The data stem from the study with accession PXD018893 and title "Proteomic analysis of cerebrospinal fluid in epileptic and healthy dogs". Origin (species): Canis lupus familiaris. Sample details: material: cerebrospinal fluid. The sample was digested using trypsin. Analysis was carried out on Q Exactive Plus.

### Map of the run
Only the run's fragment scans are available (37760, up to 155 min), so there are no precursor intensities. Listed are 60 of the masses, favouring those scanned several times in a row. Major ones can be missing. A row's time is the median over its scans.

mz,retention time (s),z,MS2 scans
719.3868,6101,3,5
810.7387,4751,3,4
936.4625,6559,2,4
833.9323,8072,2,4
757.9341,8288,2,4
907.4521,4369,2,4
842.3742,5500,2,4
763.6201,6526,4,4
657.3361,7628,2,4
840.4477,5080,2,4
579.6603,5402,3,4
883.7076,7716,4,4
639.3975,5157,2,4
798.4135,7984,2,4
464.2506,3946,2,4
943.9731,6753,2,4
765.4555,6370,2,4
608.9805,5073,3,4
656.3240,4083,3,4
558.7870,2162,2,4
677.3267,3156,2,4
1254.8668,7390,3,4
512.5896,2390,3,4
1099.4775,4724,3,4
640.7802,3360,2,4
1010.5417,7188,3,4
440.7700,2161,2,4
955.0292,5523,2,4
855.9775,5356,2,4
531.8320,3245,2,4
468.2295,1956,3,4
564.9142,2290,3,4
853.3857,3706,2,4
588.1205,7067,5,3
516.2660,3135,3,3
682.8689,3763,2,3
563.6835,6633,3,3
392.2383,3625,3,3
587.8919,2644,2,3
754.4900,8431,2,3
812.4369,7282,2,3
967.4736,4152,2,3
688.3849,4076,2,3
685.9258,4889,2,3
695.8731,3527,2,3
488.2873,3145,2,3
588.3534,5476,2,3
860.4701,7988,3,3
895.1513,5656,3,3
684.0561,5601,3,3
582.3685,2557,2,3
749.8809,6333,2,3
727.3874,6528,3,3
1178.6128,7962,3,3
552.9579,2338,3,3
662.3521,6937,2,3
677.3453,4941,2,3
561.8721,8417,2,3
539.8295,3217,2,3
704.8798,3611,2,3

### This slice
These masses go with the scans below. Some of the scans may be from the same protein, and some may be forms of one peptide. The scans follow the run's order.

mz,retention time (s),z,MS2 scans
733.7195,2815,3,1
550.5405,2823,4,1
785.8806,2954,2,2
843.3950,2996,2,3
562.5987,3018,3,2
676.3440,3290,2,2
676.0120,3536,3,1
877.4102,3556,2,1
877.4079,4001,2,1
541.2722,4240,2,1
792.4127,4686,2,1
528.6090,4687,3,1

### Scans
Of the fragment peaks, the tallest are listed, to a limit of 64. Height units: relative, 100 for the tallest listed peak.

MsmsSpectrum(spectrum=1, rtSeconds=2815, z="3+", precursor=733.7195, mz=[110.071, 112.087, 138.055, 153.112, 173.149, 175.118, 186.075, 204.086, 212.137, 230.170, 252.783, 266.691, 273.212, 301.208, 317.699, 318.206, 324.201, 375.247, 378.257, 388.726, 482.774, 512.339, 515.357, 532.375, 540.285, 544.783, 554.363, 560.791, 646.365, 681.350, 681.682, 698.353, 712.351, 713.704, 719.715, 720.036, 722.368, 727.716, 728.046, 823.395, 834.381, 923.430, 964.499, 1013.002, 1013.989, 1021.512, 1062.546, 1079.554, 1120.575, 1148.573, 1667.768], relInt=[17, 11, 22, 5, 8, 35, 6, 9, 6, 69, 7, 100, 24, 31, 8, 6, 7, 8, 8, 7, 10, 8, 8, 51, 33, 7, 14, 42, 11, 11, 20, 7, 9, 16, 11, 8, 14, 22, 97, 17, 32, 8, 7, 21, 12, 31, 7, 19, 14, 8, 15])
Assignments: y2²⁺ at 266.691; parent-NH3³⁺ at 728.046; cleaved tag at 230.170; y2 at 532.375; y7²⁺ at 560.791; y1 at 175.118; b8²⁺ at 540.285; b13²⁺ at 834.381; b1 at 301.208; a1 at 273.212; parent-H2O³⁺ at 727.716; b14²⁺ at 1013.002; b8 at 1079.554; y12²⁺ at 823.395; b13 at 1667.768; b3 at 554.363; y7 at 1120.575; immonium R-NH3 at 112.087; b7²⁺ at 482.774; b11²⁺ at 712.351; b9-H2O at 1148.573; b4-NH3²⁺ at 317.699; y3²⁺ at 324.201; y4²⁺ at 388.726; b8-NH3 at 1062.546
Candidates:
1. [+229.1629]-APRPPSEDSQEEDK[+229.1629]R (0.99)
Protein: Secretogranin-1 (SHLD1, A0A8C0QEE4)

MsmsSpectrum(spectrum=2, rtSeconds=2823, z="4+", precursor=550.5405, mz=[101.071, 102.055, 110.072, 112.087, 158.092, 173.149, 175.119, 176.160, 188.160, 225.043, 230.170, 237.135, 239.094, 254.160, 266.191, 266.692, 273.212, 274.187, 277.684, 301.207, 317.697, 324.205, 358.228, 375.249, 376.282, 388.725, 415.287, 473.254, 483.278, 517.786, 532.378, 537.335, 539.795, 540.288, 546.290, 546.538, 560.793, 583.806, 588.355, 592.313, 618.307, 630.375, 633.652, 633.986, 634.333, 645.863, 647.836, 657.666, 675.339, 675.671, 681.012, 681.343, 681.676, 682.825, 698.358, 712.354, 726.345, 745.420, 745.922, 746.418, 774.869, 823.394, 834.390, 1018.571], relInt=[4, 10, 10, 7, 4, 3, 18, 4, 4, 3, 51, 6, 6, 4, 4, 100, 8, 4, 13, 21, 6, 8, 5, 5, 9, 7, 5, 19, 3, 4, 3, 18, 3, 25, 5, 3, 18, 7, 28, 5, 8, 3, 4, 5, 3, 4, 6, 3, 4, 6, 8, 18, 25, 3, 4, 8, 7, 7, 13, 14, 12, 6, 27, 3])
Same neutral mass as scan 1, in a different charge state and at about the same time. Recurring here: that scan's b13²⁺, y1, y2, y2²⁺, y3²⁺, y4²⁺, y7²⁺ and y12²⁺.
Assignments: y2²⁺ at 266.692; cleaved tag at 230.170; b13²⁺ at 834.390; b8²⁺ at 540.288; b1 at 301.207; y7²⁺ at 560.793; b3-NH3 at 537.335; y1 at 175.119; b3²⁺ at 277.684; y11²⁺ at 774.869; immonium E at 102.055; b11²⁺ at 712.354; y3²⁺ at 324.205; y8²⁺ at 618.307; a1 at 273.212; y4²⁺ at 388.725; immonium R-NH3 at 112.087; y10²⁺ at 726.345; b9²⁺ at 583.806; y12²⁺ at 823.394; b10²⁺ at 647.836; b4-NH3²⁺ at 317.697; y14³⁺+i at 633.986; int PR at 254.160; y14³⁺ at 633.652; y1-NH3 at 158.092; immonium Q at 101.071; y9²⁺ at 682.825; y3-NH3 at 630.375; y2 at 532.378
Candidates:
1. [+229.1629]-APRPPSEDSQEEDK[+229.1629]R (0.99)
Protein: Secretogranin-1 (SHLD1, A0A8C0QEE4)

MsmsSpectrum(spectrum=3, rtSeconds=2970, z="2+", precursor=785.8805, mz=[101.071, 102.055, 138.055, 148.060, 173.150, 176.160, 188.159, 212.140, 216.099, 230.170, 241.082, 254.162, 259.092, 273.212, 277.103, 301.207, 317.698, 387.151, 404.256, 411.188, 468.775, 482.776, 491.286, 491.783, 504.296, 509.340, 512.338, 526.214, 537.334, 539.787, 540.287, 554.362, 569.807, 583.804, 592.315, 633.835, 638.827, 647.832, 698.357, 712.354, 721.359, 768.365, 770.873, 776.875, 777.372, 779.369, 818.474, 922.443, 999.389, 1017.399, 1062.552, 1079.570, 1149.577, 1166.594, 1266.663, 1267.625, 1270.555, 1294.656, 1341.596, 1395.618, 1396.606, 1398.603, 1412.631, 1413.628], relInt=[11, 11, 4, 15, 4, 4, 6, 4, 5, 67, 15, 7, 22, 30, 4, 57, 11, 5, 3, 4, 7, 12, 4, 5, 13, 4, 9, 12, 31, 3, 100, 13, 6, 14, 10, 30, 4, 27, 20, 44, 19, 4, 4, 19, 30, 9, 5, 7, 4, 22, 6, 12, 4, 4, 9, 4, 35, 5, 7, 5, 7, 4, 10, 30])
Against scan 2, the neutral mass is about 628.39 Da lighter. The peaks in common include scan 2's b1, b8²⁺, b9²⁺, b10²⁺ and b11²⁺.
Assignments: b8²⁺ at 540.287; cleaved tag at 230.170; b1 at 301.207; b11²⁺ at 712.354; y11 at 1270.555; b3-NH3 at 537.334; a1 at 273.212; parent-NH3²⁺ at 777.372; b10²⁺ at 647.832; y2-H2O at 259.092; y9 at 1017.399; parent-H2O²⁺ at 776.875; y1 at 148.060; b9²⁺ at 583.804; b3 at 554.362; int PPSED at 526.214; b8 at 1079.570; b7²⁺ at 482.776; immonium Q at 101.071; immonium E at 102.055; a10 at 1266.663; int PR at 254.162; b8-NH3 at 1062.552; y3-H2O at 387.151; int SQ at 216.099; b10 at 1294.656; b6-NH3 at 818.474; b9 at 1166.594; y2 at 277.103; b10-H2O²⁺ at 638.827; y9-H2O at 999.389; b9-NH3 at 1149.577; int PPSE at 411.188
Candidates:
1. [+229.1629]-APRPPSEDSQEE (0.99)
Protein: Secretogranin-1 (SHLD1, A0A8C0QEE4)

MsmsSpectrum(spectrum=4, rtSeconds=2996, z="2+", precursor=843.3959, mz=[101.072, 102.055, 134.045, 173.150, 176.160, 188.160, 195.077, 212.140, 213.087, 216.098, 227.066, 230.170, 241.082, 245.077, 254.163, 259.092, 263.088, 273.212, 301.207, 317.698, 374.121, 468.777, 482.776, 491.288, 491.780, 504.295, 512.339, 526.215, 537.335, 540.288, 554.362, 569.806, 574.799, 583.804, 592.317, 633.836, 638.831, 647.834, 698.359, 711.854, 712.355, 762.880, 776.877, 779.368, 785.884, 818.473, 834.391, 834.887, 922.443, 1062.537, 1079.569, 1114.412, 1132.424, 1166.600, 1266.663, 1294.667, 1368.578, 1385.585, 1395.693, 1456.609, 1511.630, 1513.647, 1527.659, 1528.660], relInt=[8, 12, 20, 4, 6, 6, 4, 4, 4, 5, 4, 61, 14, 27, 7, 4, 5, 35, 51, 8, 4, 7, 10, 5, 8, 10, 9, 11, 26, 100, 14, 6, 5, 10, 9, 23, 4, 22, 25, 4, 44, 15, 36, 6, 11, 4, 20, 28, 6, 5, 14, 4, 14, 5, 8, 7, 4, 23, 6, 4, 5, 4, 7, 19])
Against scan 3, the neutral mass is about 115.03 Da heavier. Shared peaks include that scan's b7²⁺, b8, b8²⁺, b9, b9²⁺, b10, b10²⁺ and b11²⁺. Moved by the same mass: that scan's y1 to 263.088 (y2 here), y9 to 1132.424 (y10 here), y11 to 1385.585 (y12 here).
Assignments: b8²⁺ at 540.288; cleaved tag at 230.170; b1 at 301.207; b11²⁺ at 712.355; b12²⁺ at 776.877; a1 at 273.212; parent-NH3²⁺ at 834.887; y2-H2O at 245.077; b3-NH3 at 537.335; y12 at 1385.585; b10²⁺ at 647.834; y1 at 134.045; parent-H2O²⁺ at 834.391; y10 at 1132.424; b8 at 1079.569; int EE-H2O at 241.082; b3 at 554.362; immonium E at 102.055; int PPSED at 526.215; b7²⁺ at 482.776; b9²⁺ at 583.804; immonium Q at 101.072; a10 at 1266.663; int PR at 254.163; b10 at 1294.667; b9 at 1166.600; int SQ at 216.098; b9-H2O²⁺ at 574.799; b8-NH3 at 1062.537; y2 at 263.088; b6-NH3 at 818.473; int EE at 259.092; b10-H2O²⁺ at 638.831; y3-H2O at 374.121; y10-H2O at 1114.412
Candidates:
1. [+229.1629]-APRPPSEDSQEED (0.99)
Protein: Secretogranin-1 (SHLD1, A0A8C0QEE4)

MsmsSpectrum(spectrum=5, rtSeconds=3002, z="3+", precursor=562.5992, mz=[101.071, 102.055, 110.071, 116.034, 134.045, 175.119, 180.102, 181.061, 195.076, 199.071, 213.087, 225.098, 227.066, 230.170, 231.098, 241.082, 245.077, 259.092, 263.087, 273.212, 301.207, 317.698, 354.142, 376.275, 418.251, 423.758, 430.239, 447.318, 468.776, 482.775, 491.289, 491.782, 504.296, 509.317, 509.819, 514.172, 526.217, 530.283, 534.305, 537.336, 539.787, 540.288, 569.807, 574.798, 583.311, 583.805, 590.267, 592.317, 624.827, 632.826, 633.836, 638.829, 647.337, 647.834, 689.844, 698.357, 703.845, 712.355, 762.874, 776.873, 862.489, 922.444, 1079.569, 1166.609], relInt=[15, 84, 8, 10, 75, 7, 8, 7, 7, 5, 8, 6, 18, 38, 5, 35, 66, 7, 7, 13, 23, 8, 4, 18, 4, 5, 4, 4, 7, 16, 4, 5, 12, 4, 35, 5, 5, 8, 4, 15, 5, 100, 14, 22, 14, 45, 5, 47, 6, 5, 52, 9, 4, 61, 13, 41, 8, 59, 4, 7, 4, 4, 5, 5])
The same neutral mass as scan 4, in a different charge state and at about the same time. The peaks in common include scan 4's b8²⁺, b9, b9²⁺, b10²⁺, b11²⁺, b12²⁺, y1 and y2.
Assignments: b8²⁺ at 540.288; immonium E at 102.055; y1 at 134.045; y2-H2O at 245.077; b10²⁺ at 647.834; b11²⁺ at 712.355; b9²⁺ at 583.805; cleaved tag at 230.170; int EE-H2O at 241.082; b1 at 301.207; b9-H2O²⁺ at 574.798; b7²⁺ at 482.775; immonium Q at 101.071; b3-NH3 at 537.336; a1 at 273.212; y1-H2O at 116.034; b10-H2O²⁺ at 638.829; b11-NH3²⁺ at 703.845; b4-NH3²⁺ at 317.698; int EE at 259.092; y2 at 263.087; b12²⁺ at 776.873; int EE-CO at 231.098; b8 at 1079.569; int PPSED at 526.217; b9 at 1166.609; b6²⁺ at 418.251
Candidates:
1. [+229.1629]-APRPPSEDSQEED (0.99)
Protein: Secretogranin-1 (SHLD1, A0A8C0QEE4)

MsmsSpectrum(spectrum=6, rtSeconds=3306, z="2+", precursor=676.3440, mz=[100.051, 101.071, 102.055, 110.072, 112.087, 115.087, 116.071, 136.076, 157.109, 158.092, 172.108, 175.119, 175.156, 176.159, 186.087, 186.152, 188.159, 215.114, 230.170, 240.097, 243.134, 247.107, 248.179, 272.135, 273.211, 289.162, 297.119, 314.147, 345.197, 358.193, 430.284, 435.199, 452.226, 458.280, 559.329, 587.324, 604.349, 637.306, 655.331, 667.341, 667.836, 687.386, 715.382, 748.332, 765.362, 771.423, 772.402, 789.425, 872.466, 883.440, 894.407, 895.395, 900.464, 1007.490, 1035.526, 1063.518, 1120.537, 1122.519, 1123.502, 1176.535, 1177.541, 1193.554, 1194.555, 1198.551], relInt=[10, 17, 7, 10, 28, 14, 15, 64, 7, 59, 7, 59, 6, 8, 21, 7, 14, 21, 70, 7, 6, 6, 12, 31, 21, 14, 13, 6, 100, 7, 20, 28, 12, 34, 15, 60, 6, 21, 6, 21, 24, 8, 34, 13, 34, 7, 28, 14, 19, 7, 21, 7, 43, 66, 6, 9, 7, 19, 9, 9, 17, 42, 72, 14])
Assignments: b1 at 345.197; cleaved tag at 230.170; y9 at 1007.490; immonium Y at 136.076; b3 at 587.324; y1 at 175.119; y1-NH3 at 158.092; b6 at 900.464; b4 at 715.382; b2 at 458.280; y7 at 765.362; y3-NH3 at 272.135; immonium R-NH3 at 112.087; b5 at 772.402; y4-NH3 at 435.199; parent-NH3²⁺ at 667.836; y6 at 637.306; parent-H2O²⁺ at 667.341; int QG at 186.087; y2-NH3 at 215.114; y8 at 894.407; a2 at 430.284; a6 at 872.466; immonium Q at 101.071; a3 at 559.329; y3 at 289.162; y7-NH3 at 748.332; y4 at 452.226; b7 at 1063.518; a4 at 687.386; b6-NH3 at 883.440; b8 at 1120.537; immonium E at 102.055; y1-H2O at 157.109; int LE at 243.134; int QGQ at 314.147; a7 at 1035.526
Candidates:
1. [+229.1629]-DLEQGQYGGR (0.99)
Protein: Secretogranin-1 (SHLD1, A0A8C0QEE4)

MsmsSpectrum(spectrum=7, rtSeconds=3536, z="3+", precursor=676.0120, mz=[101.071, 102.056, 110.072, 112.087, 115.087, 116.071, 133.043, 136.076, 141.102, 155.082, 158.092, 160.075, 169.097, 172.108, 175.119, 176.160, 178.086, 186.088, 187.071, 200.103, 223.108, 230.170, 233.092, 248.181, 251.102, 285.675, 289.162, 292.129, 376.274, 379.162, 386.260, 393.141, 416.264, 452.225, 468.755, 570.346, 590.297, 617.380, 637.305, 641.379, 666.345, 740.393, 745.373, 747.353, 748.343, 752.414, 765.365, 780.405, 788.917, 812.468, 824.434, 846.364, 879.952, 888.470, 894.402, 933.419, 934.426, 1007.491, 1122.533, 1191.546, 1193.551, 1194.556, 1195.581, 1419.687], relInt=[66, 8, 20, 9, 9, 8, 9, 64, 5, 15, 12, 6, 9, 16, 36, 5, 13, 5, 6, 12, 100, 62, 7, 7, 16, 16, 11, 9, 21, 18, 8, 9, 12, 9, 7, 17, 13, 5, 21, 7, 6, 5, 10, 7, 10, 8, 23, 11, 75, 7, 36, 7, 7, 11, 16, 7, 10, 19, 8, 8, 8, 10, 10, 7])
Relative to scan 6, this peptide measures about 674.34 Da heavier. Recurring here: scan 6's y1, y3, y4, y6, y7, y8 and y9.
Assignments: a2 at 223.108; y12²⁺ at 788.917; immonium Q at 101.071; immonium Y at 136.076; cleaved tag at 230.170; y13²⁺ at 824.434; y1 at 175.119; y7 at 765.365; y6 at 637.305; y9 at 1007.491; b3 at 379.162; int PK[+229.1629]D at 570.346; b2 at 251.102; y8 at 894.402; int QA-CO at 172.108; y1-NH3 at 158.092; int QA at 200.103; y3 at 289.162; y14²⁺ at 888.470; y12-NH3²⁺ at 780.405; y7-NH3 at 748.343; int YQ at 292.129; immonium R-NH3 at 112.087; int AP at 169.097; y4 at 452.225; immonium E at 102.056; y14-NH3²⁺ at 879.952; b2-H2O at 233.092; int PK[+229.1629]DLE at 812.468; int APK[+229.1629]D at 641.379; y11²⁺ at 740.393; int QG at 186.088; int AP-CO at 141.102
Candidates:
1. SYQAPK[+229.1629]DLEQGQYGGR (0.99)
Protein: Secretogranin-1 (SHLD1, A0A8C0QEE4)

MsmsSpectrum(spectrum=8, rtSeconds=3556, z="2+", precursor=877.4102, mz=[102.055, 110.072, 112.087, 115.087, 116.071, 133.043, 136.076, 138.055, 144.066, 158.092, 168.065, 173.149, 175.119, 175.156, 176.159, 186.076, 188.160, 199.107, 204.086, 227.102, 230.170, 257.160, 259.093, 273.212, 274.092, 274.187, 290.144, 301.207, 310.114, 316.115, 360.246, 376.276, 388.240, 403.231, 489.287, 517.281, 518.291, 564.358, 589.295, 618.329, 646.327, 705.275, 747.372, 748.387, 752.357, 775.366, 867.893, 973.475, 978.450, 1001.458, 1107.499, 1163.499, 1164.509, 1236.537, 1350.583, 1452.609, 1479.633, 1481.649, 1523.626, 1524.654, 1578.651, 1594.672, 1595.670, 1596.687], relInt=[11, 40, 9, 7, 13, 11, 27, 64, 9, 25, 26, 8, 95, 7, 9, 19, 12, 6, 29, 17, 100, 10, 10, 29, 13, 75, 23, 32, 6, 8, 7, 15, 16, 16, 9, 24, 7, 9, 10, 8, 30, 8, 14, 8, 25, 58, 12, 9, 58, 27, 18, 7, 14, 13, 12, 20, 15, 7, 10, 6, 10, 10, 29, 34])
Assignments: cleaved tag at 230.170; y1 at 175.119; y2 at 274.187; b5 at 775.366; y8 at 978.450; b1 at 301.207; b4 at 646.327; a1 at 273.212; b7 at 1001.458; immonium Y at 136.076; y1-NH3 at 158.092; y6 at 752.357; b3 at 517.281; y12 at 1452.609; y9 at 1107.499; int EP at 227.102; b2 at 388.240; y3 at 403.231; b11 at 1479.633; a5 at 747.372; y10 at 1236.537; b10 at 1350.583; immonium E at 102.055; y5 at 589.295; int EE at 259.093; y2-NH3 at 257.160; immonium R-NH3 at 112.087; a3 at 489.287; int GEE at 316.115; a4 at 618.329; int PEYGEE at 705.275; a2 at 360.246; int EP-CO at 199.107
Candidates:
1. [+229.1629]-ASEEEPEYGEEVR with an M+1 precursor (0.99)
Protein: Secretogranin-1 (SHLD1, A0A8C0QEE4)

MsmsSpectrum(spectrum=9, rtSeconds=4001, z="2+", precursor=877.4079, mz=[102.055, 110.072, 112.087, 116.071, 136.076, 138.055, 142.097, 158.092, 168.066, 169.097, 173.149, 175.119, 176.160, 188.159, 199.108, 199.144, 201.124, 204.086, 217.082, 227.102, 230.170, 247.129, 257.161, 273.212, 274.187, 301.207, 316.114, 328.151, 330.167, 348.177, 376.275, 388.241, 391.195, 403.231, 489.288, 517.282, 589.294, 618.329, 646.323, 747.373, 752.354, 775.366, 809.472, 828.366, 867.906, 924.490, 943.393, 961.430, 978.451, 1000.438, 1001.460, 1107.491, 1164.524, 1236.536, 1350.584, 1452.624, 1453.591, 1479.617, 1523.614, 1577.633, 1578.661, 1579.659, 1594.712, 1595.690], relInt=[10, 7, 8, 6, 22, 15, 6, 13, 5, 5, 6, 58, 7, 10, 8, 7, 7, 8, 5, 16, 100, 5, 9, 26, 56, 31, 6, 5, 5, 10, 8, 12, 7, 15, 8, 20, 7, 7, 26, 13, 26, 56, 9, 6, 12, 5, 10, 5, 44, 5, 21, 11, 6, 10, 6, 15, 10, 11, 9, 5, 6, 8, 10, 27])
Assignments: cleaved tag at 230.170; y1 at 175.119; y2 at 274.187; b5 at 775.366; y8 at 978.451; b1 at 301.207; y6 at 752.354; a1 at 273.212; b4 at 646.323; immonium Y at 136.076; b7 at 1001.460; b3 at 517.282; int EP at 227.102; y3 at 403.231; y1-NH3 at 158.092; a5 at 747.373; parent-H2O²⁺ at 867.906; b2 at 388.241; y9 at 1107.491; b11 at 1479.617; y10 at 1236.536; immonium E at 102.055; y2-NH3 at 257.161; int EP-CO at 199.108; immonium R-NH3 at 112.087; a3 at 489.288; a4 at 618.329; y5 at 589.294; int GEE at 316.114; b8 at 1164.524; b10 at 1350.584; int SE at 217.082; y8-NH3 at 961.430
Candidates:
1. [+229.1629]-ASEEEPEYGEEVR with an M+1 precursor (0.99)
Protein: Secretogranin-1 (SHLD1, A0A8C0QEE4)

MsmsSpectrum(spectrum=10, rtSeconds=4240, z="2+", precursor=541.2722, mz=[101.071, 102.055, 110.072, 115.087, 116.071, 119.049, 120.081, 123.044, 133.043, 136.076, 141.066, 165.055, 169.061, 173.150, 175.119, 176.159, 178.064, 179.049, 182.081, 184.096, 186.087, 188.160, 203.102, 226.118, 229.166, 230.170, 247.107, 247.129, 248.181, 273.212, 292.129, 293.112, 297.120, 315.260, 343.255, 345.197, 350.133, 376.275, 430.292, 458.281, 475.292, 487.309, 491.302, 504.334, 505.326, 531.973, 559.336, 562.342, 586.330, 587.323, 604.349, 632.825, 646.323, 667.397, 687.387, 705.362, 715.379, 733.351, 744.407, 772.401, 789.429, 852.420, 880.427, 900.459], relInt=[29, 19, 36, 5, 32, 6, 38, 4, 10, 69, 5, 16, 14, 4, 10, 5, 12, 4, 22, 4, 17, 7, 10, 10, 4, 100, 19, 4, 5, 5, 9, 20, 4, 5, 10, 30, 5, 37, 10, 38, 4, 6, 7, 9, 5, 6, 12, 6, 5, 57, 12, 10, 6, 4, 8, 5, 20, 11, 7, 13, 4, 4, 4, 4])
Compared with scan 6, this peptide measures about 270.14 Da lighter. Recurring here: that scan's b1, b2, b3, b4, b5 and b6. Shifted by that mass: scan 6's y4 to 182.081 (y1 here).
Assignments: cleaved tag at 230.170; immonium Y at 136.076; b3 at 587.323; b2 at 458.281; b1 at 345.197; immonium Q at 101.071; y1 at 182.081; y2-NH3 at 293.112; b4 at 715.379; immonium E at 102.055; b5 at 772.401; y2-H2O at 292.129; a4 at 687.387; a5 at 744.407; y3-NH3 at 350.133; b6 at 900.459
Candidates:
1. [+229.1629]-DLEQGQY (0.98)
Protein: Secretogranin-1 (SHLD1, A0A8C0QEE4)

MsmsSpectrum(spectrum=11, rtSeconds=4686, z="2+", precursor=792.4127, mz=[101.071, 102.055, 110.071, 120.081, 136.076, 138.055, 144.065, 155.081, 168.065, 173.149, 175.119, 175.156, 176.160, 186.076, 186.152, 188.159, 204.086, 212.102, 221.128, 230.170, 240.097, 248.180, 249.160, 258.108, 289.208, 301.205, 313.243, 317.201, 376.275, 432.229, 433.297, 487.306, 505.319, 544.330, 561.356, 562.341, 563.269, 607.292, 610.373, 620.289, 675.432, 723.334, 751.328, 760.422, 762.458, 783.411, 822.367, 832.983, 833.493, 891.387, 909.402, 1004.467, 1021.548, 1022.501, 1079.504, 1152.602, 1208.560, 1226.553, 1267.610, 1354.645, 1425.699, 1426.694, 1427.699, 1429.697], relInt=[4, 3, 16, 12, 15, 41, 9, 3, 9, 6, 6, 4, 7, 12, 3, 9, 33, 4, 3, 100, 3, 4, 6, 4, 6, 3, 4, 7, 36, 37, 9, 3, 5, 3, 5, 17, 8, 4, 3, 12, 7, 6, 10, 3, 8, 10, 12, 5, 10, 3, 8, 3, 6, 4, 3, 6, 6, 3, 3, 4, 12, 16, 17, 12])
Assignments: cleaved tag at 230.170; b2 at 432.229; y1 at 376.275; y3 at 562.341; b6 at 822.367; b4 at 620.289; b5 at 751.328; parent-H2O²⁺ at 783.411; y6 at 833.493; y5 at 762.458; b7 at 909.402; b3 at 563.269; b1 at 317.201; y4 at 675.432; b10 at 1208.560; y9 at 1152.602; a5 at 723.334; a1 at 289.208; y8 at 1021.548; y2 at 505.319; b9 at 1079.504; b7-H2O at 891.387; y10 at 1267.610; y2-H2O at 487.306; b8-H2O at 1004.467; immonium E at 102.055; y3-H2O at 544.330
Candidates:
1. [+229.1629]-SDMGMASLGEK[+229.1629] (0.99)
Protein: Secretogranin-1 (SHLD1, A0A8C0QEE4)

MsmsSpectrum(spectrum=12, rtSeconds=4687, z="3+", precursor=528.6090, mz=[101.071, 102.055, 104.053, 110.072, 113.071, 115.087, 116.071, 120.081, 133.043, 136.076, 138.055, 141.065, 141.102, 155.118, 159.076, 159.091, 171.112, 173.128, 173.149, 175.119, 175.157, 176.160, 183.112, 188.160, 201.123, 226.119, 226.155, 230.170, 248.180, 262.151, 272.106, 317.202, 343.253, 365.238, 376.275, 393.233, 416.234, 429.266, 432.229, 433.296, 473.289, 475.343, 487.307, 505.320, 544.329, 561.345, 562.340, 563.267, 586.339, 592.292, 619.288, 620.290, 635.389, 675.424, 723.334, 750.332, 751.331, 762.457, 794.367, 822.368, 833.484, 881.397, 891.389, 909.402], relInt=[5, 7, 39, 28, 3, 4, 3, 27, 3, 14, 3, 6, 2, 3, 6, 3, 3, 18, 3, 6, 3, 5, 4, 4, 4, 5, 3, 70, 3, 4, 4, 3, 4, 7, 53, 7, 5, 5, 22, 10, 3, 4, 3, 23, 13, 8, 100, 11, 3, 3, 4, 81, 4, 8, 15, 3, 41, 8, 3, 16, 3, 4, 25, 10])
The same neutral mass as scan 11, in a different charge state and at about the same time. Shared peaks include that scan's b6, b7, y1, y2, y3, y4, y5 and y6.
Assignments: y3 at 562.340; b4 at 620.290; cleaved tag at 230.170; y1 at 376.275; b5 at 751.331; immonium M at 104.053; b7-H2O at 891.389; y2 at 505.320; b2 at 432.229; int SL-CO at 173.128; b6 at 822.368; a5 at 723.334; y3-H2O at 544.329; b3 at 563.267; b7 at 909.402; y5 at 762.457; y4 at 675.424; immonium E at 102.055; int AS-H2O at 141.065; int AS at 159.076; int SL at 201.123; int SL-H2O at 183.112; y2-H2O at 487.307; a4 at 592.292; y6 at 833.484; b1 at 317.202; int LG at 171.112
Candidates:
1. [+229.1629]-SDMGMASLGEK[+229.1629] (0.99)
Protein: Secretogranin-1 (SHLD1, A0A8C0QEE4)

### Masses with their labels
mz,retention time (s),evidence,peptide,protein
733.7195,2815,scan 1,[+229.1629]-APRPPSEDSQEEDK[+229.1629]R,SHLD1
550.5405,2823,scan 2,[+229.1629]-APRPPSEDSQEEDK[+229.1629]R,SHLD1
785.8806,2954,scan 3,[+229.1629]-APRPPSEDSQEE,SHLD1
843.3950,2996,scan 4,[+229.1629]-APRPPSEDSQEED,SHLD1
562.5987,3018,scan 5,[+229.1629]-APRPPSEDSQEED,SHLD1
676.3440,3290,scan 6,[+229.1629]-DLEQGQYGGR,SHLD1
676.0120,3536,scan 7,SYQAPK[+229.1629]DLEQGQYGGR,SHLD1
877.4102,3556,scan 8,[+229.1629]-ASEEEPEYGEEVR with an M+1 precursor,SHLD1
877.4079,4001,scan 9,[+229.1629]-ASEEEPEYGEEVR with an M+1 precursor,SHLD1
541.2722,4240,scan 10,[+229.1629]-DLEQGQY,SHLD1
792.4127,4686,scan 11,[+229.1629]-SDMGMASLGEK[+229.1629],SHLD1
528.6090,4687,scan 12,[+229.1629]-SDMGMASLGEK[+229.1629],SHLD1

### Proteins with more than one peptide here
- Scans 1, 2, 3, 4, 5, 6, 7, 8, 9, 10, 11 and 12: 8 peptides of Secretogranin-1 (SHLD1, A0A8C0QEE4). These scans cover residues 436-446, 456-484 and 491-505 of its 796 residues.